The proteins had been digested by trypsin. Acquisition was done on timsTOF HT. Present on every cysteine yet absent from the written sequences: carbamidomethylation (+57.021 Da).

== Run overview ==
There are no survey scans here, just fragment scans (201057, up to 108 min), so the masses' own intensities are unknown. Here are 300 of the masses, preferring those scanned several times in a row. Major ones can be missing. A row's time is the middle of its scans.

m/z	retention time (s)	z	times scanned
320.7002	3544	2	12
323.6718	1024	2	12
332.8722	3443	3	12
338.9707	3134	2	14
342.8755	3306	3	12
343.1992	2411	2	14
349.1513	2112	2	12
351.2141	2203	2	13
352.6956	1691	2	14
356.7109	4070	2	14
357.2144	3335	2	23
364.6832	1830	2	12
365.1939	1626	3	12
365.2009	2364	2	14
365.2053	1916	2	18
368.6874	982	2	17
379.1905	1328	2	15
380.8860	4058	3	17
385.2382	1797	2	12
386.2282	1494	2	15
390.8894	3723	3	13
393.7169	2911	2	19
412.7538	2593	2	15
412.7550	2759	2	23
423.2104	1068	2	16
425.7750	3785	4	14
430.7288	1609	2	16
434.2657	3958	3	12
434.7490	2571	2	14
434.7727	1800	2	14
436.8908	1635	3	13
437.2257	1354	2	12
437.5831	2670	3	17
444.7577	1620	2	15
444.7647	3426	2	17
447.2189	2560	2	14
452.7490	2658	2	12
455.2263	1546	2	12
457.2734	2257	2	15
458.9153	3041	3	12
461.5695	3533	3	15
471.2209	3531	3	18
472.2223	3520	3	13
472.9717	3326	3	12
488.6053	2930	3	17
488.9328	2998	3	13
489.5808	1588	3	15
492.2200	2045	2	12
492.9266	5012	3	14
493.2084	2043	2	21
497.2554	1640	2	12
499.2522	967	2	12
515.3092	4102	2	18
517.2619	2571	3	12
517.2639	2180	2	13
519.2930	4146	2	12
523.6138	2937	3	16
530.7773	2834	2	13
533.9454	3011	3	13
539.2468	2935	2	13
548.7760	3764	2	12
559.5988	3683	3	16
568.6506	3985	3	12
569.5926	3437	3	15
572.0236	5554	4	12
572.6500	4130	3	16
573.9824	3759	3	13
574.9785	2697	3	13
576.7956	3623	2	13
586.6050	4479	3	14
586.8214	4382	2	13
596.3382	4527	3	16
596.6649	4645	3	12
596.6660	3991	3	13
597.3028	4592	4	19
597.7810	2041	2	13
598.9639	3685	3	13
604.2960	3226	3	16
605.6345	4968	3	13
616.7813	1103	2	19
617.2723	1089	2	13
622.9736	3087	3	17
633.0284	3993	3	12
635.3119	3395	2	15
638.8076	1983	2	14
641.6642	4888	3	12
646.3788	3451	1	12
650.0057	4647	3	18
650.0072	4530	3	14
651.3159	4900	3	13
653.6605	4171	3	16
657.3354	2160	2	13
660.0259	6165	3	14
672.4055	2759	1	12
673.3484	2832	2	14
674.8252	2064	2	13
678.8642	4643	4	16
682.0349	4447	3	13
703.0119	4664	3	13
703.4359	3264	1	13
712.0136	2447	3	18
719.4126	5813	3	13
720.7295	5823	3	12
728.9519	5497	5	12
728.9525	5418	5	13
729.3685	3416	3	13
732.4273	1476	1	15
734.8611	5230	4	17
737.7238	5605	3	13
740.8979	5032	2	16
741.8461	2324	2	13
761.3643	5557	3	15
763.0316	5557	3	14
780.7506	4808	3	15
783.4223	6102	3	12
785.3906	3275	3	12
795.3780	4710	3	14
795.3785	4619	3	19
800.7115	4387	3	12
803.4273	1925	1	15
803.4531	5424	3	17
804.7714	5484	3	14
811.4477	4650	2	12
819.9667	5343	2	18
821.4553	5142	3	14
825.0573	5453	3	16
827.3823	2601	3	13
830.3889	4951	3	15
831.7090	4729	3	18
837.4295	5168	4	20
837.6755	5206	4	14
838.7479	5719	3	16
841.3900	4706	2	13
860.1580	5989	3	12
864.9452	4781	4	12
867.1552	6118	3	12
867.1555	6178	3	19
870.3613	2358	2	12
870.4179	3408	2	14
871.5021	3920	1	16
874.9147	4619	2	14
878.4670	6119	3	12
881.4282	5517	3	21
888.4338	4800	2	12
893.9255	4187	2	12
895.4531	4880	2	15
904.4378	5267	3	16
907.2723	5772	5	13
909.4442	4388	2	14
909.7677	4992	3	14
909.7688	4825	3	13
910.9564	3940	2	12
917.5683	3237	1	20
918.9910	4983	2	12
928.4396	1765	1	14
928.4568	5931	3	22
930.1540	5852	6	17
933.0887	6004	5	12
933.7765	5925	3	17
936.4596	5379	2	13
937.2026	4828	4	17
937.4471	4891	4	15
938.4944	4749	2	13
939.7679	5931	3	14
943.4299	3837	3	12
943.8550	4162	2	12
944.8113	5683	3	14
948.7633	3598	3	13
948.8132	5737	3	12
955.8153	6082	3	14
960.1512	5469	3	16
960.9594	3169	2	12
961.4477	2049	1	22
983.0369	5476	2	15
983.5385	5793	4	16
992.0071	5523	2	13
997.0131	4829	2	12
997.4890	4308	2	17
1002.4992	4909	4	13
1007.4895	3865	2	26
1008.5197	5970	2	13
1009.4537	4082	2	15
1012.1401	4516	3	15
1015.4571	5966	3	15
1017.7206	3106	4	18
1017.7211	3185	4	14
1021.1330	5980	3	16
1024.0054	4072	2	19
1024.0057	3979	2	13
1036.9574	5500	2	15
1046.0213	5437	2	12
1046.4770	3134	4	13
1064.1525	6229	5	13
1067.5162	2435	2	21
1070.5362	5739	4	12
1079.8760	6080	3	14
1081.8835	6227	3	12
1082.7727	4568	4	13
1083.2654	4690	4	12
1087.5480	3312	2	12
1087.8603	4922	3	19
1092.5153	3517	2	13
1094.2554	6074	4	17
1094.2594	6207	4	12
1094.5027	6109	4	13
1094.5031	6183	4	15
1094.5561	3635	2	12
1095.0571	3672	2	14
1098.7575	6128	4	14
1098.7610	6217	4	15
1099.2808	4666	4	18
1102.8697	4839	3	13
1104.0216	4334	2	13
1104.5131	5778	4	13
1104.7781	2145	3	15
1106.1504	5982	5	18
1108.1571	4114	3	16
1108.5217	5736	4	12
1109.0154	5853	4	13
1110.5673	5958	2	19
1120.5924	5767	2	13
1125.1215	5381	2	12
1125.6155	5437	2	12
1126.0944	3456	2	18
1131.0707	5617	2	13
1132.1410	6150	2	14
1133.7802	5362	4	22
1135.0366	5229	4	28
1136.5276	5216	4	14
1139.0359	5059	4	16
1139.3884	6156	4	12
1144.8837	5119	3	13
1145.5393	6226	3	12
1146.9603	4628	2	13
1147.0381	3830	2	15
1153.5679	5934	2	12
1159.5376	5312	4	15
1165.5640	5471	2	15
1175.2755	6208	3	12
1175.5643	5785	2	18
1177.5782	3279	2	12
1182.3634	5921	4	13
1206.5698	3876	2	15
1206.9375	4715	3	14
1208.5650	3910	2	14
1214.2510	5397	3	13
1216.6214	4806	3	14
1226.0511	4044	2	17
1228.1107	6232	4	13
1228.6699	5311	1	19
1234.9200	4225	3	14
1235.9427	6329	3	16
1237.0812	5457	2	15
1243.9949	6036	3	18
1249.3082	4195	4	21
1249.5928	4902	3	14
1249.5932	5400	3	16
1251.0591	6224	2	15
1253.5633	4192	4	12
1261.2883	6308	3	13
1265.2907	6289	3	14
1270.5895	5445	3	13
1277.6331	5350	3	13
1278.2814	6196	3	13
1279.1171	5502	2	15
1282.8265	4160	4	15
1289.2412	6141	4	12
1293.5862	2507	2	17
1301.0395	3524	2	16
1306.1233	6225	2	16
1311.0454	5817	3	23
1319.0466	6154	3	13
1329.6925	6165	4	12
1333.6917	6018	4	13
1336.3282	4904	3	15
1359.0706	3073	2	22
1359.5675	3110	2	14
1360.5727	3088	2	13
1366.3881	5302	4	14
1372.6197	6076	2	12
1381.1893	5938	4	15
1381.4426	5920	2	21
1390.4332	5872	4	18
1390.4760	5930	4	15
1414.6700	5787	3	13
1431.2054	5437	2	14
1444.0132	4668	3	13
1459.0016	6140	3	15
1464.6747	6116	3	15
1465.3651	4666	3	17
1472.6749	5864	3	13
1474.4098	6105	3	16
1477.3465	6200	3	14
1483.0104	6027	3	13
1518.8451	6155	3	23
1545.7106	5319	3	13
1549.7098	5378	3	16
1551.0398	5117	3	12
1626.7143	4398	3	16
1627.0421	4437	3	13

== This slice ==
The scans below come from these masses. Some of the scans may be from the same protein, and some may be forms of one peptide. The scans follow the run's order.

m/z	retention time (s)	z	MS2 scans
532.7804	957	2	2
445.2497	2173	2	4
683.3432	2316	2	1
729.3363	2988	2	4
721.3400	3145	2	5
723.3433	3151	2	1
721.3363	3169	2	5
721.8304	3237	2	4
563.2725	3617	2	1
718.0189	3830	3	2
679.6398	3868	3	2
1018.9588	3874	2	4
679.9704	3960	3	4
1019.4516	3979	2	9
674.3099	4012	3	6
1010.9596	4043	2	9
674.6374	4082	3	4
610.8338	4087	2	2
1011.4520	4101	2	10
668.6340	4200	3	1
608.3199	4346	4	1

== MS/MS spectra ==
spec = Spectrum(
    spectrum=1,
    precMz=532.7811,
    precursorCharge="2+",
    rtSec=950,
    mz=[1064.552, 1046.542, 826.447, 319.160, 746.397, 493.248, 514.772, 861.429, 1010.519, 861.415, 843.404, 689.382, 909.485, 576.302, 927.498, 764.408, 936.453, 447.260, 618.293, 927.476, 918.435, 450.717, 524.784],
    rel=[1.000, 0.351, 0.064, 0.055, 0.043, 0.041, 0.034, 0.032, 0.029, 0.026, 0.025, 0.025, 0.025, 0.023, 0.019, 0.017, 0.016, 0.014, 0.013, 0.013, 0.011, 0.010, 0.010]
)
Ions assigned: y3 = 319.160 | y4 = 447.260 | y5 = 576.302 | y6 = 689.382 | y7 = 826.447 | y8 = 927.498 | b5 = 618.293 | b6 = 746.397 | b7 = 861.415 | b8 = 918.435 | y8-H2O = 909.485 | b7-H2O = 843.404 | b8-H2O 2+ = 450.717 | parent = 1064.552
Best match: HTHLEKDGK
Estimated probability: 99%
Alternatives: none
From: Minor capsid protein (A0A6M4B9U3, Pseudomonas phage Epa15)

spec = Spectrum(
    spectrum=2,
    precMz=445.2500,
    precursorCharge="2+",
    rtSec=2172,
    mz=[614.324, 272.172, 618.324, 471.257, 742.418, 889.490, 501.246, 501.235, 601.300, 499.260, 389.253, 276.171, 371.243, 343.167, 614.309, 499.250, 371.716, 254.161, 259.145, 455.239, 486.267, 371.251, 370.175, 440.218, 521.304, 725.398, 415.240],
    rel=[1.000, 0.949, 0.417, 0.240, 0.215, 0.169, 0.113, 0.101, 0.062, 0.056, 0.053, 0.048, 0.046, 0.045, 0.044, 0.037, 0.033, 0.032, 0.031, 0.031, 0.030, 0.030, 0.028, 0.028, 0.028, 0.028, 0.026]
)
Ions assigned: y2 = 272.172 | y4 = 501.246 | y5 = 614.324 | y6 = 742.418 | y6 2+ = 371.716 | b2 = 276.171 | b3 = 389.253 | b5 = 618.324 | y2-H2O = 254.161 | y3-NH3 = 370.175 | y6-NH3 = 725.398 | b2-NH3 = 259.145 | b3-H2O = 371.243 | b4-NH3 = 486.267 | b5-NH3 = 601.300 | parent = 889.490 | LNDP internal = 440.218 | KLND internal = 471.257
Best match: FKLNDPR
Estimated probability: 98%
Alternatives: none
From: Minor capsid protein (A0A6M4B9U3, Pseudomonas phage Epa15)

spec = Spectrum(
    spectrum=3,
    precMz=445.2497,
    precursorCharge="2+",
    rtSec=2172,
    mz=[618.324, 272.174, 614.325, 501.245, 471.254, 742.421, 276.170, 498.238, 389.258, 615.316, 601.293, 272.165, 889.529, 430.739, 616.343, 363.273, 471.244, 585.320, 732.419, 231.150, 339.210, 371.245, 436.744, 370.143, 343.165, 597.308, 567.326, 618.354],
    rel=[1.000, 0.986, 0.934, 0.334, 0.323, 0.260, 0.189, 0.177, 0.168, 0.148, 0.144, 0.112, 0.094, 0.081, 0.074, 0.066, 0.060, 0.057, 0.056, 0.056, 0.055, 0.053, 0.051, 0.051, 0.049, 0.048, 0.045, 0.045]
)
The same precursor as scan 2 and at about the same time. The peaks in common include scan 2's b2, b3, b5, y2, y4, y5 and y6.
Ions assigned: y2 = 272.174 | y4 = 501.245 | y5 = 614.325 | y6 = 742.421 | b2 = 276.170 | b3 = 389.258 | b5 = 618.324 | y5-NH3 = 597.308 | b3-H2O = 371.245 | b5-NH3 = 601.293 | KLND internal = 471.254
Best match: FKLNDPR
Estimated probability: 95%
Alternatives: none
From: Minor capsid protein (A0A6M4B9U3, Pseudomonas phage Epa15)

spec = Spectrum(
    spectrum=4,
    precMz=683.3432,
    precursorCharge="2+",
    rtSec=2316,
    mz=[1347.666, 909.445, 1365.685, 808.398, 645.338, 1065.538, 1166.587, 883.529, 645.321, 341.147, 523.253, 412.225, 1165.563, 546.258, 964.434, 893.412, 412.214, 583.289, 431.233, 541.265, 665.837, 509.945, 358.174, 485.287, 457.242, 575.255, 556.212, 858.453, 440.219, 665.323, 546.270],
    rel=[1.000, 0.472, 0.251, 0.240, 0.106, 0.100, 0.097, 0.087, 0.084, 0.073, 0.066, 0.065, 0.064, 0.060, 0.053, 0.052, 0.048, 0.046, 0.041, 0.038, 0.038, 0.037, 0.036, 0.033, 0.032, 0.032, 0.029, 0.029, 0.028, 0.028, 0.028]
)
Ions assigned: y4 = 431.233 | y5 = 546.258 | y6 = 645.338 | y7 = 808.398 | y8 = 909.445 | y10 = 1065.538 | y11 = 1166.587 | b4 = 358.174 | b5 = 457.242 | b4-NH3 = 341.147 | b5-NH3 = 440.219 | b6-NH3 = 541.265 | parent = 1365.685
Best match: QATGVTYVDAQGR
Estimated probability: 99%
Alternatives: none

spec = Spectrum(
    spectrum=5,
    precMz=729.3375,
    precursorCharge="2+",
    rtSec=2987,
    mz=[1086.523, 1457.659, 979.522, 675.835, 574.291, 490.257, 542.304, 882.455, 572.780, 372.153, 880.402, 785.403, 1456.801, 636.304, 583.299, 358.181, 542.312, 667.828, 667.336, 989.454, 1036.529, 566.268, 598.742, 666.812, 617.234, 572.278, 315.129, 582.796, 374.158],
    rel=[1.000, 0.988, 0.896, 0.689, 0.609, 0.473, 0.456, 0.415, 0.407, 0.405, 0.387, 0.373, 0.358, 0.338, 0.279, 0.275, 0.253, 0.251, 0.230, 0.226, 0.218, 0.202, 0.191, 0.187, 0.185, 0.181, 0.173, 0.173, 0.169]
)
Ions assigned: y8 = 989.454 | y9 = 1086.523 | y10 2+ = 572.278 | y11 2+ = 636.304 | b3 = 315.129 | b4 = 372.153 | parent = 1457.659
Best match: ADQGPP[Oxidation]GWAINCR
Estimated probability: 25%
Alternatives: ADQGPPGW[Oxidation]AINCR 10%
From: Minor capsid protein (A0A6M4B9U3, Pseudomonas phage Epa15), if the peptide is right

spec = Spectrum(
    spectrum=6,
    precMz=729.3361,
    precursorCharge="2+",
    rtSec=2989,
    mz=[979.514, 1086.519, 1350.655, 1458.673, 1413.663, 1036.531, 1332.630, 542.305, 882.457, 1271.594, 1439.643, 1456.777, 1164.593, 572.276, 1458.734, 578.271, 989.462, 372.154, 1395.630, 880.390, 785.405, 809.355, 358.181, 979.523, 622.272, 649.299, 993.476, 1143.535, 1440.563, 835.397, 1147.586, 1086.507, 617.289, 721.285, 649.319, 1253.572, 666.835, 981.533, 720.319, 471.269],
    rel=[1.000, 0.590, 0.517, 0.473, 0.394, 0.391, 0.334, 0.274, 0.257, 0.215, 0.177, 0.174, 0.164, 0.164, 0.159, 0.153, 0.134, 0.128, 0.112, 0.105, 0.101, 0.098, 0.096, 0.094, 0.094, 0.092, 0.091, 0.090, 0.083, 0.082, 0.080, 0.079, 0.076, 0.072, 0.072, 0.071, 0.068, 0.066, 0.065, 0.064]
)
Ions assigned: no assignments
Best match: unidentified

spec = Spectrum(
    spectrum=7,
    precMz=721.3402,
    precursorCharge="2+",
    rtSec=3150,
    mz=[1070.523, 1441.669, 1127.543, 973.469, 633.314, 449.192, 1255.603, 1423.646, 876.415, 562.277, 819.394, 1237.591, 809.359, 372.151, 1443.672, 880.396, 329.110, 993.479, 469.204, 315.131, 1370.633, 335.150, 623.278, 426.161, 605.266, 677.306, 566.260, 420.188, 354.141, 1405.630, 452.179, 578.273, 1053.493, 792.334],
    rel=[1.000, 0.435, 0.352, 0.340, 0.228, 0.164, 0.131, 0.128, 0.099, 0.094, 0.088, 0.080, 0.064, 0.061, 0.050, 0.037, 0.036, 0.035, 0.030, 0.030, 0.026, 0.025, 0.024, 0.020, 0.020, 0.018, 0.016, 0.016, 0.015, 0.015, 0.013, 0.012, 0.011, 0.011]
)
Ions assigned: y2 = 335.150 | y3 = 449.192 | y4 = 562.277 | y5 = 633.314 | y6 = 819.394 | y7 = 876.415 | y8 = 973.469 | y9 = 1070.523 | y10 = 1127.543 | y11 = 1255.603 | y12 = 1370.633 | b3 = 315.131 | b4 = 372.151 | b5 = 469.204 | b6 = 566.260 | b7 = 623.278 | b8 = 809.359 | b9 = 880.396 | b10 = 993.479 | y9-NH3 = 1053.493 | y12-NH3 2+ = 677.306 | b4-H2O = 354.141 | b5-NH3 = 452.179 | b7-H2O = 605.266 | b8-NH3 = 792.334 | parent = 1441.669
Best match: ADQGPPGWAINCR
Estimated probability: 99%
Alternatives: none
From: Minor capsid protein (A0A6M4B9U3, Pseudomonas phage Epa15)

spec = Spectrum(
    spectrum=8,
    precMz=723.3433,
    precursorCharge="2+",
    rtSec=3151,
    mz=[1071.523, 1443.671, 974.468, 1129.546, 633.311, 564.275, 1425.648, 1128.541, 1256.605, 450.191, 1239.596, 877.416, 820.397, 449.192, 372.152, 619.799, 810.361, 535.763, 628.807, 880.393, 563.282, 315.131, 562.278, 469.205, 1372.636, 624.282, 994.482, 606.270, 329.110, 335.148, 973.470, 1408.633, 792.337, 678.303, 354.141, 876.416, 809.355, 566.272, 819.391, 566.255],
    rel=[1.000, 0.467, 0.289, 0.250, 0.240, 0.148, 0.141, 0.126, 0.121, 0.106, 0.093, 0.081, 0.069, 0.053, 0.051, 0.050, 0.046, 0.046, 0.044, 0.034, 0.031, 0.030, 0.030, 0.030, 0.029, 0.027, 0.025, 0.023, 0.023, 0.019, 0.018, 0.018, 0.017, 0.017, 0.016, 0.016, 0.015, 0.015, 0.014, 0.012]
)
Ions assigned: no assignments
Best match: unassigned

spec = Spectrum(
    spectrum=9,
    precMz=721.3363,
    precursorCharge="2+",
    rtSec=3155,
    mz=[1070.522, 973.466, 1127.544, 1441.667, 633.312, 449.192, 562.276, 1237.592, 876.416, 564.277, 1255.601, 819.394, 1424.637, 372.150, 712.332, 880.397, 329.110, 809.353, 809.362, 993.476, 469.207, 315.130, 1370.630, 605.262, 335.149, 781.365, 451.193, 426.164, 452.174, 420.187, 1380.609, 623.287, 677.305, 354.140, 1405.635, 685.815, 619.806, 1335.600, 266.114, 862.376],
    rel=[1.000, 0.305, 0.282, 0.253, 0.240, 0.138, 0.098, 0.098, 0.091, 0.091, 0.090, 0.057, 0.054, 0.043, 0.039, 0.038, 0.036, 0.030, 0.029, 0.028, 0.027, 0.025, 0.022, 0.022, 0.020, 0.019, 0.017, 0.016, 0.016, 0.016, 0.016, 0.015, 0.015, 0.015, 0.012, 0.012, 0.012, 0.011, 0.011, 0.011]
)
The same precursor as scan 7 and at about the same time. Shared peaks include scan 7's y5, y6, y7, y8, y9, y10, y11 and y12.
Ions assigned: y2 = 335.149 | y3 = 449.192 | y4 = 562.276 | y5 = 633.312 | y6 = 819.394 | y7 = 876.416 | y8 = 973.466 | y9 = 1070.522 | y10 = 1127.544 | y10 2+ = 564.277 | y11 = 1255.601 | y12 = 1370.630 | y12 2+ = 685.815 | b3 = 315.130 | b4 = 372.150 | b5 = 469.207 | b7 = 623.287 | b8 = 809.362 | b9 = 880.397 | b10 = 993.476 | y12-NH3 2+ = 677.305 | b4-H2O = 354.140 | b5-H2O = 451.193 | b5-NH3 = 452.174 | b7-H2O = 605.262 | b9-H2O = 862.376 | a8 = 781.365 | parent-H2O 2+ = 712.332 | parent = 1441.667
Best match: ADQGPPGWAINCR
Estimated probability: 99%
Alternatives: none
From: Minor capsid protein (A0A6M4B9U3, Pseudomonas phage Epa15)

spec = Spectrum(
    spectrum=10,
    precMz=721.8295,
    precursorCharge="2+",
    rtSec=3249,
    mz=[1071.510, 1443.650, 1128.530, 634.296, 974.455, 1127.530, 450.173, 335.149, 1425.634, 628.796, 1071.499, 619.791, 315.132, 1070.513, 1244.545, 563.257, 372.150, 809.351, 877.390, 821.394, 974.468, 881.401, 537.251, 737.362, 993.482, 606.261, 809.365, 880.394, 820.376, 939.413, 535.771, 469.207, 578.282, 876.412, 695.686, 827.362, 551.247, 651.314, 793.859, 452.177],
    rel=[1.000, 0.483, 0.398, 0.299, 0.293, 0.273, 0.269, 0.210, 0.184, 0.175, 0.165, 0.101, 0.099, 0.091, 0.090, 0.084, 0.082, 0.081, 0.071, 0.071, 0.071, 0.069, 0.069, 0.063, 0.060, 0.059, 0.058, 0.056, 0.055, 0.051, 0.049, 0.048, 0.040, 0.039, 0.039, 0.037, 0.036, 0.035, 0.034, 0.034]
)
Against scan 7, the neutral mass is about 0.98 Da heavier. Shared peaks include that scan's b3, b4, b5, b8, b9, b10 and y2. Moved by the same mass: scan 7's y3 to 450.173, y4 to 563.257, y5 to 634.296, y6 to 820.376, y7 to 877.390.
Ions assigned: y2 = 335.149 | y3 = 450.173 | y4 = 563.257 | y5 = 634.296 | y6 = 820.376 | y7 = 877.390 | y8 = 974.455 | y9 = 1071.499 | y10 = 1128.530 | y11 2+ = 628.796 | b3 = 315.132 | b4 = 372.150 | b5 = 469.207 | b8 = 809.351 | b9 = 880.394 | b10 = 993.482 | b5-NH3 = 452.177 | b7-NH3 = 606.261
Best match: ADQGPPGWAIN[Deamidated]CR
Estimated probability: 99%
Alternatives: none
From: Minor capsid protein (A0A6M4B9U3, Pseudomonas phage Epa15)

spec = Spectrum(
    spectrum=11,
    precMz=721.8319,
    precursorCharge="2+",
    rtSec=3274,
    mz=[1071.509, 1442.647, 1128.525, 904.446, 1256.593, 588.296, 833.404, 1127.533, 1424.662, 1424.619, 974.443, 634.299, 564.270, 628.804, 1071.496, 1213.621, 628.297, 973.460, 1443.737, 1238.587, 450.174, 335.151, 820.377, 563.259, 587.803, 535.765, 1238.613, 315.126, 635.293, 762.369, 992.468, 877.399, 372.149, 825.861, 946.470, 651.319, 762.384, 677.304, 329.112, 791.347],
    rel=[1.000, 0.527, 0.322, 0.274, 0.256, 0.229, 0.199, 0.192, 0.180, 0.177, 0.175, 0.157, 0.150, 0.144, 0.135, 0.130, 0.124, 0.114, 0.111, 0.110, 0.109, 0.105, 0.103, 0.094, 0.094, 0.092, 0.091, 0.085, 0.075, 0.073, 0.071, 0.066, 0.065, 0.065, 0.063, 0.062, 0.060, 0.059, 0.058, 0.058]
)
The same precursor as scan 10 and at about the same time. Shared peaks include scan 10's y4, y5, y6, y7, y8, y9, y10 and y11 2+.
Ions assigned: y2 = 335.151 | y3 = 450.174 | y4 = 563.259 | y5 = 634.299 | y6 = 820.377 | y7 = 877.399 | y8 = 974.443 | y9 = 1071.509 | y10 = 1128.525 | y11 = 1256.593 | y11 2+ = 628.804 | b3 = 315.126 | b4 = 372.149 | y12-H2O 2+ = 677.304 | b8-H2O = 791.347 | parent = 1442.647
Best match: ADQGPPGWAIN[Deamidated]CR
Estimated probability: 99%
Alternatives: none
From: Minor capsid protein (A0A6M4B9U3, Pseudomonas phage Epa15)

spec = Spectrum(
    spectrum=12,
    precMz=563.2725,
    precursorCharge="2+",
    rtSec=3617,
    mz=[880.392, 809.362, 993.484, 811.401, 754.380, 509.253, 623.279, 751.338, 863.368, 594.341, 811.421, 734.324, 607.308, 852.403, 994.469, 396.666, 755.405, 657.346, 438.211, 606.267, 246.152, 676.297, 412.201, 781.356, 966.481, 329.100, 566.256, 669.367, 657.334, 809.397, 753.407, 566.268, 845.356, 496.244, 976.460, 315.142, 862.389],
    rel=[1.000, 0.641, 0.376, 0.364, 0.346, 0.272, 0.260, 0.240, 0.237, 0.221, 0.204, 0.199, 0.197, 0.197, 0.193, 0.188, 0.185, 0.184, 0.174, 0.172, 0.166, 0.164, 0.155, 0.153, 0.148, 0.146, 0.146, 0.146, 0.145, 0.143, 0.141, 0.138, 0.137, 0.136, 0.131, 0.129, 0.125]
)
Compared with scan 9, this peptide measures about 316.13 Da lighter. Recurring here: that scan's b7, b8, b9 and b10. Moved by the same mass: scan 9's y8 to 657.334 (y6 here), y9 to 754.380 (y7 here), y10 to 811.401 (y8 here).
Ions assigned: y6 = 657.334 | y7 = 754.380 | y8 = 811.401 | b6 = 566.256 | b7 = 623.279 | b8 = 809.362 | b9 = 880.392 | b10 = 993.484 | b9-H2O = 862.389 | b9-NH3 = 863.368 | b10-NH3 = 976.460 | a8 = 781.356 | a9 = 852.403 | GWA internal = 315.142 | PPGW internal = 438.211 | PPGWA internal = 509.253
Best match: ADQGPPGWAIN
Estimated probability: 99%
Alternatives: none
From: Minor capsid protein (A0A6M4B9U3, Pseudomonas phage Epa15)

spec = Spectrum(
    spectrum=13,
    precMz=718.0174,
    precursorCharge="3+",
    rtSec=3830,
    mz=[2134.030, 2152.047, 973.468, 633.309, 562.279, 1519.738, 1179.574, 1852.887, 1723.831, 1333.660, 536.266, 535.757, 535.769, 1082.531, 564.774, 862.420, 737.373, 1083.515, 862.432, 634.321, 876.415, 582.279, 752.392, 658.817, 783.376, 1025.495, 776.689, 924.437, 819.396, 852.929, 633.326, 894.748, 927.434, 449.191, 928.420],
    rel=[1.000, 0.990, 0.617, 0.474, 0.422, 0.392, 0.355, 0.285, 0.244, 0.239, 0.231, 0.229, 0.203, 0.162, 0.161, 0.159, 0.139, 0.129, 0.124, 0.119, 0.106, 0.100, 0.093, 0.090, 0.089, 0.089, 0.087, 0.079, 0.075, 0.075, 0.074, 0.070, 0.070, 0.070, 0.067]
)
Compared with scan 7, this peptide measures about 710.36 Da heavier. Recurring here: that scan's y3, y4, y5, y6, y7 and y8. Moved by the same mass: that scan's b3 to 1025.495 (b9 here), b4 to 1082.531 (b10 here), b5 to 1179.574 (b11 here), b7 to 1333.660 (b13 here), b8 to 1519.738 (b14 here).
Ions assigned: y3 = 449.191 | y4 = 562.279 | y5 = 633.309 | y6 = 819.396 | y7 = 876.415 | y8 = 973.468 | y9 2+ = 535.769 | y16 = 1723.831 | y16 2+ = 862.420 | y17 = 1852.887 | b9 = 1025.495 | b10 = 1082.531 | b11 = 1179.574 | b13 = 1333.660 | b14 = 1519.738 | b13-NH3 2+ = 658.817 | parent = 2152.047 | y9 2+ iso1 = 536.266
Best match: LWEGPKADQGPPGWAINCR
Estimated probability: 99%
Alternatives: none
From: Minor capsid protein (A0A6M4B9U3, Pseudomonas phage Epa15)

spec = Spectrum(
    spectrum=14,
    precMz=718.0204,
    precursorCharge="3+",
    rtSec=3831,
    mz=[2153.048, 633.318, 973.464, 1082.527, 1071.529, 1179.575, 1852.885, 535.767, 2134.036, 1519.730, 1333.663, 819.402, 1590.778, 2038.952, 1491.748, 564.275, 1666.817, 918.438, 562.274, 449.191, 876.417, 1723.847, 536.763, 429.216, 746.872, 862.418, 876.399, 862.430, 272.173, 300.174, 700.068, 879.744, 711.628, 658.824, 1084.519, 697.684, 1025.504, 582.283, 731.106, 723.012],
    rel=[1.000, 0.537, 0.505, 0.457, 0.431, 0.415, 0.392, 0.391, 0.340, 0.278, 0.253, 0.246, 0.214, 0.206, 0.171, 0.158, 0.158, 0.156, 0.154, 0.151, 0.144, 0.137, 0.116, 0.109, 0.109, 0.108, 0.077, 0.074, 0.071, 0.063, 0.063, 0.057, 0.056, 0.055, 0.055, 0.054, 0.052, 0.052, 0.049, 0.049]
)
The same precursor as scan 13 and at about the same time. Shared peaks include that scan's y5, y6, y7, y8, y9 2+, y16, y16 2+ and y17.
Ions assigned: y3 = 449.191 | y4 = 562.274 | y5 = 633.318 | y6 = 819.402 | y7 = 876.417 | y8 = 973.464 | y9 2+ = 535.767 | y10 2+ = 564.275 | y15 = 1666.817 | y16 = 1723.847 | y16 2+ = 862.418 | y17 = 1852.885 | y18 = 2038.952 | b2 = 300.174 | b3 = 429.216 | b9 = 1025.504 | b10 = 1082.527 | b11 = 1179.575 | b13 = 1333.663 | b14 = 1519.730 | b15 = 1590.778 | y17-NH3 2+ = 918.438 | b13-NH3 2+ = 658.824 | a2 = 272.173 | a14 = 1491.748
Best match: LWEGPKADQGPPGWAINCR
Estimated probability: 99%
Alternatives: none
From: Minor capsid protein (A0A6M4B9U3, Pseudomonas phage Epa15)

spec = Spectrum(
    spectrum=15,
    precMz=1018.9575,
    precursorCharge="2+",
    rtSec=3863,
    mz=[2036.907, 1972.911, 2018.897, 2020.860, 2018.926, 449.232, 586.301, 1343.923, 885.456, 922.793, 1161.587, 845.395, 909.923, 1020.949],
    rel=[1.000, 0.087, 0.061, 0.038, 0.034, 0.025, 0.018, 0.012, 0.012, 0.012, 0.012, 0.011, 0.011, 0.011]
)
Ions assigned: y5 = 449.232 | y6 = 586.301 | y8 = 885.456 | y10 = 1161.587 | y15 2+ = 845.395 | y16 2+ = 909.923 | parent = 2036.907
Best match: M[Oxidation]AENGVEEFEWLHSSAGK
Estimated probability: 90%
Alternatives: none
From: Minor capsid protein (A0A6M4B9U3, Pseudomonas phage Epa15)

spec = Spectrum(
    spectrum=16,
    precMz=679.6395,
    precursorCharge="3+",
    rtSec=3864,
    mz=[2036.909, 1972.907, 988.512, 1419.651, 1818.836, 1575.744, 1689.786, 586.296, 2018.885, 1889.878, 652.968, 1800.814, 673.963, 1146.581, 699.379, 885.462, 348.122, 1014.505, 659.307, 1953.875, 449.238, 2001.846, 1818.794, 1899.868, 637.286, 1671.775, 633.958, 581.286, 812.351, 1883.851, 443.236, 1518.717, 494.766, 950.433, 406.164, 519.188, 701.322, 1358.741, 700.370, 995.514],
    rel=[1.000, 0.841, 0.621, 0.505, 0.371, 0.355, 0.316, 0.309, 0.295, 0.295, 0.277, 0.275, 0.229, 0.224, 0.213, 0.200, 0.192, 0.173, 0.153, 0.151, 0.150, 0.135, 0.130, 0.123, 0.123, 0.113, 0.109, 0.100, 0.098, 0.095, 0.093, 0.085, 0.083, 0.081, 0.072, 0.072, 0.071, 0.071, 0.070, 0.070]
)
The same neutral mass as scan 15, in a different charge state and at about the same time. The peaks in common include scan 15's y5, y6 and y8.
Ions assigned: y5 = 449.238 | y6 = 586.296 | y7 = 699.379 | y8 = 885.462 | y8 2+ = 443.236 | y9 = 1014.505 | y10 2+ = 581.286 | y12 = 1419.651 | y13 = 1518.717 | y14 = 1575.744 | y15 = 1689.786 | y16 = 1818.836 | y17 = 1889.878 | b3 = 348.122 | b5 = 519.188 | y11-NH3 2+ = 637.286 | y12-H2O 2+ = 701.322 | y15-H2O = 1671.775 | y16-H2O = 1800.814 | parent-NH3 3+ = 673.963 | parent = 2036.909 | EEF internal = 406.164
Best match: M[Oxidation]AENGVEEFEWLHSSAGK
Estimated probability: 99%
Alternatives: none
From: Minor capsid protein (A0A6M4B9U3, Pseudomonas phage Epa15)

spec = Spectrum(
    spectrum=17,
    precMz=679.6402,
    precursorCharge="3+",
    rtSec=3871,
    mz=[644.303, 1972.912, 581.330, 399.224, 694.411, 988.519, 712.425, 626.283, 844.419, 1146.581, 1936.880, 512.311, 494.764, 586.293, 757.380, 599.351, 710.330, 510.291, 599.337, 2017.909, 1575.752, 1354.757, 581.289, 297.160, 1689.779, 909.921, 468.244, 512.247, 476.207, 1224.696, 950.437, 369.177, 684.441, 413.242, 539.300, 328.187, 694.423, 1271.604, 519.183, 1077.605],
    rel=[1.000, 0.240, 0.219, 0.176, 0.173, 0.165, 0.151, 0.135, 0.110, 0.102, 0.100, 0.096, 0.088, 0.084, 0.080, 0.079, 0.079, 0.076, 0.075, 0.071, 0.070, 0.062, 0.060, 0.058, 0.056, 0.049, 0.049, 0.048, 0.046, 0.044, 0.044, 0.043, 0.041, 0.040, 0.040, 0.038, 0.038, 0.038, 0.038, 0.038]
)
The same precursor as scan 16 and at about the same time. Recurring here: scan 16's b5, y6, y10 2+, y14 and y15.
Ions assigned: y6 = 586.293 | y10 2+ = 581.289 | y12 2+ = 710.330 | y14 = 1575.752 | y15 = 1689.779 | y16 2+ = 909.921 | b5 = 519.183
Best match: M[Oxidation]AENGVEEFEWLHSSAGK
Estimated probability: 90%
Alternatives: none
From: Minor capsid protein (A0A6M4B9U3, Pseudomonas phage Epa15)

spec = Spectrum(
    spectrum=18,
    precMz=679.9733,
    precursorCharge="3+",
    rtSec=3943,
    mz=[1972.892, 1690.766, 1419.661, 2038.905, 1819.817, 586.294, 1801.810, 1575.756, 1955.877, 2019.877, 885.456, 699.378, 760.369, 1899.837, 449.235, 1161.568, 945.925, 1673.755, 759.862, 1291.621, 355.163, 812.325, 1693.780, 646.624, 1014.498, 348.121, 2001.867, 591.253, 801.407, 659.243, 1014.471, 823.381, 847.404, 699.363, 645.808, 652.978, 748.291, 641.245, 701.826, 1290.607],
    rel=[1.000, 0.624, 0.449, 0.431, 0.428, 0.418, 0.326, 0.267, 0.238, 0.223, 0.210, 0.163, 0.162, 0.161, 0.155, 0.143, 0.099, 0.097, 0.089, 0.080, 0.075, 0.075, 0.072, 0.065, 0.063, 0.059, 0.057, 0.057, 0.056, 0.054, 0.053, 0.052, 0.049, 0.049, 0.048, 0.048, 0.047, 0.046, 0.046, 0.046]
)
Relative to scan 15, the neutral mass is about 1.00 Da heavier. The peaks in common include scan 15's y5, y6, y8 and y10.
Ions assigned: y5 = 449.235 | y6 = 586.294 | y7 = 699.378 | y8 = 885.456 | y9 = 1014.498 | y10 = 1161.568 | y11 = 1290.607 | y11 2+ = 645.808 | y12 = 1419.661 | y13 2+ = 759.862 | y14 = 1575.756 | y15 = 1690.766 | y16 = 1819.817 | y17 2+ = 945.925 | b3 = 348.121 | y15-NH3 = 1673.755 | y16-H2O = 1801.810 | y13 2+ iso1 = 760.369
Best match: M[Oxidation]AEN[Deamidated]GVEEFEWLHSSAGK
Estimated probability: 80%
Alternatives: M[Oxidation]AENGVEEFEWLHSSAGK as its M+1 isotope 15%
From: Minor capsid protein (A0A6M4B9U3, Pseudomonas phage Epa15)

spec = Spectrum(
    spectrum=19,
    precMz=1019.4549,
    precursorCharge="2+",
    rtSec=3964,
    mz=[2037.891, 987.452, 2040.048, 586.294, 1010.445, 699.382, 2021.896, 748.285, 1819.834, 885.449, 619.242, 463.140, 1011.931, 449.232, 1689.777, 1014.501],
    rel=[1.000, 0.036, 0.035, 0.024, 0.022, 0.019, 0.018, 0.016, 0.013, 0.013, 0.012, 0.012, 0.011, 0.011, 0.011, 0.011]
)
Relative to scan 15, the neutral mass is about 0.99 Da heavier. Shared peaks include that scan's y5, y6 and y8.
Ions assigned: y5 = 449.232 | y6 = 586.294 | y7 = 699.382 | y8 = 885.449 | y9 = 1014.501 | y16 = 1819.834 | b4 = 463.140 | b6 = 619.242 | b7 = 748.285 | parent-CH4SO 2+ = 987.452 | parent-H2O 2+ = 1010.445 | parent = 2037.891
Best match: M[Oxidation]AEN[Deamidated]GVEEFEWLHSSAGK
Estimated probability: 80%
Alternatives: none
From: Minor capsid protein (A0A6M4B9U3, Pseudomonas phage Epa15), if the peptide is right

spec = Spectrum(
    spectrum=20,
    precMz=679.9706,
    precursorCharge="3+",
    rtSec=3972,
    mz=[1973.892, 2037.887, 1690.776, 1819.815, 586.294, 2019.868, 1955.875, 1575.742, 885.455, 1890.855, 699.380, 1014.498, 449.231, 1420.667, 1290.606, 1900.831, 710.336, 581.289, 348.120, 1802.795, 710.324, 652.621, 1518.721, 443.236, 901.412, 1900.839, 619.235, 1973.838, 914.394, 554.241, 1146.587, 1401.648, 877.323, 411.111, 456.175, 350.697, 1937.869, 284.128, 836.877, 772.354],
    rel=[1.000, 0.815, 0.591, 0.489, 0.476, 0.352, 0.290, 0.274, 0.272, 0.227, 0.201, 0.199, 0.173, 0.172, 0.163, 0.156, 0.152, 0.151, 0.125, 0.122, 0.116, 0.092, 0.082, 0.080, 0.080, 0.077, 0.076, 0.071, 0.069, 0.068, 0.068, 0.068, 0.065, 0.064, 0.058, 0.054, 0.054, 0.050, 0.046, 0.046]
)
Relative to scan 15, this peptide measures about 0.99 Da heavier. Shared peaks include that scan's y5, y6 and y8.
Ions assigned: y5 = 449.231 | y6 = 586.294 | y7 = 699.380 | y8 = 885.455 | y8 2+ = 443.236 | y9 = 1014.498 | y10 2+ = 581.289 | y11 = 1290.606 | y12 2+ = 710.336 | y13 = 1518.721 | y14 = 1575.742 | y15 = 1690.776 | y16 = 1819.815 | y17 = 1890.855 | b3 = 348.120 | b6 = 619.235 | b8 = 877.323 | y12-H2O = 1401.648 | y15-H2O 2+ = 836.877 | y16-NH3 = 1802.795 | y16-H2O 2+ = 901.412 | b5-CH4SO = 456.175 | parent = 2037.887
Best match: M[Oxidation]AEN[Deamidated]GVEEFEWLHSSAGK
Estimated probability: 95%
Alternatives: none
From: Minor capsid protein (A0A6M4B9U3, Pseudomonas phage Epa15)

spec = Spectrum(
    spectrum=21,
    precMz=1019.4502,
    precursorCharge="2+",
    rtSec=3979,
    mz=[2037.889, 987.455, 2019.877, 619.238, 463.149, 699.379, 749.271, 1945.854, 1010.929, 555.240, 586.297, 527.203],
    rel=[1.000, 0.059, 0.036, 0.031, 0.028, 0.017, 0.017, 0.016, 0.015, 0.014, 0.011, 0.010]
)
The same neutral mass as scan 20, in a different charge state and at about the same time. Shared peaks include scan 20's b6, y6 and y7.
Ions assigned: y6 = 586.297 | y7 = 699.379 | b4 = 463.149 | b6 = 619.238 | b6-CH4SO = 555.240 | parent-NH3 2+ = 1010.929 | parent = 2037.889
Best match: M[Oxidation]AEN[Deamidated]GVEEFEWLHSSAGK
Estimated probability: 55%
Alternatives: none
From: Minor capsid protein (A0A6M4B9U3, Pseudomonas phage Epa15), if the peptide is right

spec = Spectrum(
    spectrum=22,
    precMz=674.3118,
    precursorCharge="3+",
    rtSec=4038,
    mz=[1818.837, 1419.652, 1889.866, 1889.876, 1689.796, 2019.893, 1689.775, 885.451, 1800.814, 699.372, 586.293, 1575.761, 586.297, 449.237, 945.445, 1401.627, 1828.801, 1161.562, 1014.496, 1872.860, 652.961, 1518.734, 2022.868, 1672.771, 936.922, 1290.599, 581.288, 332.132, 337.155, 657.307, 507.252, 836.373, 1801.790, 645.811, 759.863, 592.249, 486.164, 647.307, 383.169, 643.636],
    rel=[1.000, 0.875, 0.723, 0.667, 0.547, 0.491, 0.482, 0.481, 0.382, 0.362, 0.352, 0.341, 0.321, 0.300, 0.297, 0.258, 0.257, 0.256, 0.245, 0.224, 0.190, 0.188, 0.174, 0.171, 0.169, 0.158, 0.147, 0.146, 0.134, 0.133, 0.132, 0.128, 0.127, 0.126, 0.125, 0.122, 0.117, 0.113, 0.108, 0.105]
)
Compared with scan 16, the neutral mass is about 15.98 Da lighter. Recurring here: that scan's y9, y10 2+, y12, y13, y14, y15, y16 and y17. Shifted by that mass: scan 16's b3 to 332.132.
Ions assigned: y5 = 449.237 | y6 = 586.293 | y7 = 699.372 | y8 = 885.451 | y9 = 1014.496 | y10 = 1161.562 | y10 2+ = 581.288 | y11 = 1290.599 | y11 2+ = 645.811 | y12 = 1419.652 | y13 = 1518.734 | y13 2+ = 759.863 | y14 = 1575.761 | y15 = 1689.796 | y16 = 1818.837 | y17 = 1889.866 | y17 2+ = 945.445 | b3 = 332.132 | y12-H2O = 1401.627 | y15-NH3 = 1672.771 | y16-H2O = 1800.814 | y16-NH3 = 1801.790 | y17-NH3 = 1872.860 | y17-NH3 2+ = 936.922 | b5-NH3 = 486.164 | HSSA internal = 383.169
Best match: MAENGVEEFEWLHSSAGK
Estimated probability: 99%
Alternatives: none
From: Minor capsid protein (A0A6M4B9U3, Pseudomonas phage Epa15)

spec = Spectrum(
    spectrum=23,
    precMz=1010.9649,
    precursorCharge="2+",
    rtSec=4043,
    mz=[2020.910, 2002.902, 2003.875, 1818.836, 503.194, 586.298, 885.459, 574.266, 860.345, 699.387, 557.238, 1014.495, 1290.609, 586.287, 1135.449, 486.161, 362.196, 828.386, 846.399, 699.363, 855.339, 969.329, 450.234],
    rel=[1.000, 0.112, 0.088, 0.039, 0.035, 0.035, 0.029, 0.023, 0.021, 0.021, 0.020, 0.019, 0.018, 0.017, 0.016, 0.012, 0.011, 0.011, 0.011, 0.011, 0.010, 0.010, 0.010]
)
The same neutral mass as scan 22, at another charge and at about the same time. Recurring here: that scan's y6, y7, y8, y9, y11 and y16.
Ions assigned: y4 = 362.196 | y6 = 586.298 | y7 = 699.387 | y8 = 885.459 | y9 = 1014.495 | y11 = 1290.609 | y16 = 1818.836 | b5 = 503.194 | b8 = 860.345 | b5-NH3 = 486.161 | parent = 2020.910
Best match: MAENGVEEFEWLHSSAGK
Estimated probability: 99%
Alternatives: none
From: Minor capsid protein (A0A6M4B9U3, Pseudomonas phage Epa15)

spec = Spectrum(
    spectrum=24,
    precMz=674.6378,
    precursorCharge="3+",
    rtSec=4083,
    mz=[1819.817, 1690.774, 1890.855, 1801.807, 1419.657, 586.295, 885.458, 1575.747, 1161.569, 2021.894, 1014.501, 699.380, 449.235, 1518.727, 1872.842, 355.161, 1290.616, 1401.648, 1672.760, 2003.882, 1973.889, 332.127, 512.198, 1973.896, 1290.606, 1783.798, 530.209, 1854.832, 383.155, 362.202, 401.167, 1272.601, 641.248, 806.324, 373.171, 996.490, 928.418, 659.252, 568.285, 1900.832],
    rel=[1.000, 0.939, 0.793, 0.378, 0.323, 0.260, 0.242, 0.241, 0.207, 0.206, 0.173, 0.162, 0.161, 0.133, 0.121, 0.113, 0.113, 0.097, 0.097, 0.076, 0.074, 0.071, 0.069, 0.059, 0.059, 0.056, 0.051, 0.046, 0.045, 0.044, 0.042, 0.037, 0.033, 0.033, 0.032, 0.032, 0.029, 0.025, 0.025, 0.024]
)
Relative to scan 23, this peptide measures about 0.98 Da heavier. Shared peaks include that scan's y4, y6, y7, y8, y9 and y11. Shifted by that mass: scan 23's y16 to 1819.817.
Ions assigned: y4 = 362.202 | y5 = 449.235 | y6 = 586.295 | y7 = 699.380 | y8 = 885.458 | y9 = 1014.501 | y10 = 1161.569 | y11 = 1290.616 | y12 = 1419.657 | y13 = 1518.727 | y14 = 1575.747 | y15 = 1690.774 | y16 = 1819.817 | y17 = 1890.855 | b3 = 332.127 | y6-H2O = 568.285 | y9-H2O = 996.490 | y11-H2O = 1272.601 | y12-H2O = 1401.648 | y15-H2O = 1672.760 | y16-H2O = 1801.807 | y17-H2O = 1872.842 | parent = 2021.894 | EN[Deamidated]GV internal = 401.167
Best match: MAEN[Deamidated]GVEEFEWLHSSAGK
Estimated probability: 95%
Alternatives: none
From: Minor capsid protein (A0A6M4B9U3, Pseudomonas phage Epa15)

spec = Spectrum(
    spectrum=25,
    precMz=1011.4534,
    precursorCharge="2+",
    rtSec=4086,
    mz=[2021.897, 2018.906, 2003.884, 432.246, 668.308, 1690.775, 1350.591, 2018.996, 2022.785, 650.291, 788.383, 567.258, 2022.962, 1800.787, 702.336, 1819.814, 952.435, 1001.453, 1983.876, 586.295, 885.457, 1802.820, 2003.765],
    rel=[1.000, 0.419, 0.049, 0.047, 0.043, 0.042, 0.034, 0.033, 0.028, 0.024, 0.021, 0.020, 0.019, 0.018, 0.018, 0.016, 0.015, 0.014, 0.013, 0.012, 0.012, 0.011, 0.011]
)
Same neutral mass as scan 24, in a different charge state and at about the same time. Shared peaks include scan 24's y6, y8, y15 and y16.
Ions assigned: y6 = 586.295 | y8 = 885.457 | y14 2+ = 788.383 | y15 = 1690.775 | y16 = 1819.814 | parent = 2021.897
Best match: MAEN[Deamidated]GVEEFEWLHSSAGK
Estimated probability: 85%
Alternatives: none
From: Minor capsid protein (A0A6M4B9U3, Pseudomonas phage Epa15)

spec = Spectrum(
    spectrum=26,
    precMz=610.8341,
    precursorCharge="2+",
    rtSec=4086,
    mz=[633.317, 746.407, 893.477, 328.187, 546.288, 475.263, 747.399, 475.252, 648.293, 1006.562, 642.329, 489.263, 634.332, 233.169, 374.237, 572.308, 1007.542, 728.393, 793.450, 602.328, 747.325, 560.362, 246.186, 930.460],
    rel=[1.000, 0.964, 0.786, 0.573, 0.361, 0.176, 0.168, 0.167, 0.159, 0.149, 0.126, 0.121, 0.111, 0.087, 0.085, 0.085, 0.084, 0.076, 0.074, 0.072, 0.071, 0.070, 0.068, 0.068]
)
Ions assigned: y2 = 246.186 | y3 = 374.237 | y4 = 489.263 | y5 = 546.288 | y6 = 633.317 | y7 = 746.407 | y8 = 893.477 | y9 = 1006.562 | b3 = 328.187 | b4 = 475.252 | y7-H2O = 728.393
Best match: DVLFLSGDQVK
Estimated probability: 99%
Alternatives: none

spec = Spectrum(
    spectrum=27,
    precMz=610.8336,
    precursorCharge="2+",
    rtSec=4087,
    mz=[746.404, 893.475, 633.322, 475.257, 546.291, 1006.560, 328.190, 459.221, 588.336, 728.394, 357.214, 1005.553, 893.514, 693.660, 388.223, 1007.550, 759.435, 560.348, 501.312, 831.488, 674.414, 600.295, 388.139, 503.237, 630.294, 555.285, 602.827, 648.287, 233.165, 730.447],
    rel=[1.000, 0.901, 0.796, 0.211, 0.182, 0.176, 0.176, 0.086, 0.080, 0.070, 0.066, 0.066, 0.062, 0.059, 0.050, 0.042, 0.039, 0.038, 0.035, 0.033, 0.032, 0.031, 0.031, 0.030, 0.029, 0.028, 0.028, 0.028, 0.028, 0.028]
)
The same precursor as scan 26 and at about the same time. Shared peaks include that scan's b3, b4, y5, y6, y7, y8 and y9.
Ions assigned: y5 = 546.291 | y6 = 633.322 | y7 = 746.404 | y8 = 893.475 | y9 = 1006.560 | b3 = 328.190 | b4 = 475.257 | b5 = 588.336 | y3-NH3 = 357.214 | y7-H2O = 728.394 | a5 = 560.348
Best match: DVLFLSGDQVK
Estimated probability: 99%
Alternatives: none

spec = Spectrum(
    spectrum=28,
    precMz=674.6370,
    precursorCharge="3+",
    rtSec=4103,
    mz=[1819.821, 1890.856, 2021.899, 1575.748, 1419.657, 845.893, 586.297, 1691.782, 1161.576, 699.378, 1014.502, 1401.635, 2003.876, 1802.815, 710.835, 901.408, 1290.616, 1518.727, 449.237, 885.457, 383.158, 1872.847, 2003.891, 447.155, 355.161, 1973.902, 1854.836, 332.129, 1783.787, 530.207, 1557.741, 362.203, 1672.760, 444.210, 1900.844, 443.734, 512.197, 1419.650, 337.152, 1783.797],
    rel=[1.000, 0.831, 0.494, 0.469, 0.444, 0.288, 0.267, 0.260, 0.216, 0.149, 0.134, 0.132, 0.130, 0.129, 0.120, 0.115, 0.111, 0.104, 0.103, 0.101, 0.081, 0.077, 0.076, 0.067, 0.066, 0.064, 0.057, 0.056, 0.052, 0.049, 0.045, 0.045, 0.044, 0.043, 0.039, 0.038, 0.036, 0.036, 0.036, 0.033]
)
The same precursor as scan 24 and at about the same time. Recurring here: that scan's y9, y10, y11, y12, y13, y14, y16 and y17.
Ions assigned: y4 = 362.203 | y5 = 449.237 | y6 = 586.297 | y7 = 699.378 | y8 = 885.457 | y9 = 1014.502 | y10 = 1161.576 | y11 = 1290.616 | y12 = 1419.657 | y13 = 1518.727 | y14 = 1575.748 | y15 2+ = 845.893 | y16 = 1819.821 | y17 = 1890.856 | b3 = 332.129 | b4 = 447.155 | y12-H2O = 1401.635 | y14-H2O = 1557.741 | y15-H2O = 1672.760 | y16-H2O 2+ = 901.408 | y17-H2O = 1872.847 | parent = 2021.899
Best match: MAEN[Deamidated]GVEEFEWLHSSAGK
Estimated probability: 99%
Alternatives: none
From: Minor capsid protein (A0A6M4B9U3, Pseudomonas phage Epa15)

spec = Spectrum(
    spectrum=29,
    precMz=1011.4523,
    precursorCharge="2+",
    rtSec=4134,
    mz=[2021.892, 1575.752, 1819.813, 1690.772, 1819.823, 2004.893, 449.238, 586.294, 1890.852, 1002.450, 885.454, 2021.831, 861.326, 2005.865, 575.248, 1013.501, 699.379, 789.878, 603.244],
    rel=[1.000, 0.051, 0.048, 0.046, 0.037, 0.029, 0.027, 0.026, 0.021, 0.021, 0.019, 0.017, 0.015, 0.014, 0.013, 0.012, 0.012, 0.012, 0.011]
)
The same neutral mass as scan 28, at another charge. Recurring here: scan 28's y5, y6, y7, y8, y14, y16 and y17.
Ions assigned: y5 = 449.238 | y6 = 586.294 | y7 = 699.379 | y8 = 885.454 | y14 = 1575.752 | y15 = 1690.772 | y16 = 1819.813 | y17 = 1890.852 | b6 = 603.244 | b8 = 861.326 | a6 = 575.248 | parent-H2O 2+ = 1002.450 | parent = 2021.892
Best match: MAEN[Deamidated]GVEEFEWLHSSAGK
Estimated probability: 99%
Alternatives: none
From: Minor capsid protein (A0A6M4B9U3, Pseudomonas phage Epa15)

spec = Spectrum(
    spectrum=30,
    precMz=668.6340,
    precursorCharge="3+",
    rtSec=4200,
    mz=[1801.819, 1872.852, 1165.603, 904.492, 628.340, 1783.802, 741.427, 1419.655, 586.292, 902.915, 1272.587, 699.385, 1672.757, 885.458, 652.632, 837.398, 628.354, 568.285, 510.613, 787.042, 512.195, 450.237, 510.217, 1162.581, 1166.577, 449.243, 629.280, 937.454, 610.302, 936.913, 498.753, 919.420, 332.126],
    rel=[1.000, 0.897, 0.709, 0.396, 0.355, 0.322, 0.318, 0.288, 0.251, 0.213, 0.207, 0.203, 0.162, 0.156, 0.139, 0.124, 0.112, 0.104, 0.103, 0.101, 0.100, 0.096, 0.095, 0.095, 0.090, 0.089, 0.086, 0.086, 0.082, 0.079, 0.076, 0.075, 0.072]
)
Ions assigned: y5 = 449.243 | y6 = 586.292 | y7 = 699.385 | y8 = 885.458 | y12 = 1419.655 | y15 = 1672.757 | y16 = 1801.819 | y17 = 1872.852 | y17 2+ = 936.913 | b3 = 332.126 | y6-H2O = 568.285 | y9-H2O 2+ = 498.753 | y11-H2O = 1272.587 | y16-H2O = 1783.802
Best match: MAEN[Ammonia-loss]GVEEFEWLHSSAGK
Estimated probability: 40%
Alternatives: none
From: Minor capsid protein (A0A6M4B9U3, Pseudomonas phage Epa15), if the peptide is right

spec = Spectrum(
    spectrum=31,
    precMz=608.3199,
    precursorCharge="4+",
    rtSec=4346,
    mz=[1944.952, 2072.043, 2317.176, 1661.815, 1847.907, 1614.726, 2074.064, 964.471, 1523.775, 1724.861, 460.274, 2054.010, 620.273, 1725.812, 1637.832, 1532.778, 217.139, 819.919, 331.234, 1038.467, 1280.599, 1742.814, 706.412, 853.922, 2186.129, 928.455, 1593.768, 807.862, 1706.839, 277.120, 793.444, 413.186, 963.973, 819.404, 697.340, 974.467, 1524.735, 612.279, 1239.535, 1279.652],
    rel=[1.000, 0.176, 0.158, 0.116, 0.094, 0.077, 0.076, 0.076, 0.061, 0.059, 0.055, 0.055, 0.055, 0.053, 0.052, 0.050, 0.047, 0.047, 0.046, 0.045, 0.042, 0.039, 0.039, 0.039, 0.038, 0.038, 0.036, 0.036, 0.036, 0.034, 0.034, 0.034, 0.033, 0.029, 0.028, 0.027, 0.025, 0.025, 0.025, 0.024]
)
Ions assigned: y3 = 331.234 | y4 = 460.274 | y6 = 706.412 | y7 = 793.444 | y14 = 1532.778 | y15 = 1661.815 | y16 = 1847.907 | y17 = 1944.952 | y19 = 2186.129 | y20 = 2317.176 | b13 = 1523.775 | b14 = 1637.832 | b14 2+ = 819.404 | b15 = 1724.861 | y17-H2O 2+ = 963.973 | y17-NH3 2+ = 964.471 | b15-H2O = 1706.839 | b15-H2O 2+ = 853.922 | a2 = 217.139 | FE internal = 277.120 | PWE internal = 413.186
Best match: IMLKPWEERPGGENSVFELAK
Estimated probability: 99%
Alternatives: none

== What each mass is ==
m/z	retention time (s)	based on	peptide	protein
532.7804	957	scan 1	HTHLEKDGK	Minor capsid protein (A0A6M4B9U3)
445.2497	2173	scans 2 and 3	FKLNDPR	Minor capsid protein (A0A6M4B9U3)
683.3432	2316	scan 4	QATGVTYVDAQGR	-
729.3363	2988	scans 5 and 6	ADQGPP[Oxidation]GWAINCR (only a guess)	Minor capsid protein (A0A6M4B9U3), if the peptide is right
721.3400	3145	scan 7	ADQGPPGWAINCR	Minor capsid protein (A0A6M4B9U3)
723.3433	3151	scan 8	unlabelled	-
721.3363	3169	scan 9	ADQGPPGWAINCR	Minor capsid protein (A0A6M4B9U3)
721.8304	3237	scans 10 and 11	ADQGPPGWAIN[Deamidated]CR	Minor capsid protein (A0A6M4B9U3)
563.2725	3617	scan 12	ADQGPPGWAIN	Minor capsid protein (A0A6M4B9U3)
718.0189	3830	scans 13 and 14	LWEGPKADQGPPGWAINCR	Minor capsid protein (A0A6M4B9U3)
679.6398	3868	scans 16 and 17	M[Oxidation]AENGVEEFEWLHSSAGK	Minor capsid protein (A0A6M4B9U3)
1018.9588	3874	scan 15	M[Oxidation]AENGVEEFEWLHSSAGK	Minor capsid protein (A0A6M4B9U3)
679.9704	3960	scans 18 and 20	M[Oxidation]AEN[Deamidated]GVEEFEWLHSSAGK	Minor capsid protein (A0A6M4B9U3)
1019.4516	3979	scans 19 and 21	M[Oxidation]AEN[Deamidated]GVEEFEWLHSSAGK (uncertain)	Minor capsid protein (A0A6M4B9U3), if the peptide is right
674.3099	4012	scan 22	MAENGVEEFEWLHSSAGK	Minor capsid protein (A0A6M4B9U3)
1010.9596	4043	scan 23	MAENGVEEFEWLHSSAGK	Minor capsid protein (A0A6M4B9U3)
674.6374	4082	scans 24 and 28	MAEN[Deamidated]GVEEFEWLHSSAGK	Minor capsid protein (A0A6M4B9U3)
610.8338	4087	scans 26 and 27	DVLFLSGDQVK	-
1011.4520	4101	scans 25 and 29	MAEN[Deamidated]GVEEFEWLHSSAGK	Minor capsid protein (A0A6M4B9U3)
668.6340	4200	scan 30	MAEN[Ammonia-loss]GVEEFEWLHSSAGK (only a guess)	Minor capsid protein (A0A6M4B9U3), if the peptide is right
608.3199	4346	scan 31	IMLKPWEERPGGENSVFELAK	-

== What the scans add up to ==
- Scans 1, 2, 3, 7, 9, 10, 11, 12, 13, 14, 15, 16, 17, 18, 20, 22, 23, 24, 25, 28 and 29: 6 peptides of Minor capsid protein (A0A6M4B9U3, Pseudomonas phage Epa15). These scans cover residues 215-232, 236-244 and 246-271 of its 278 residues. Scans 5, 19, 21 and 30 may belong here too.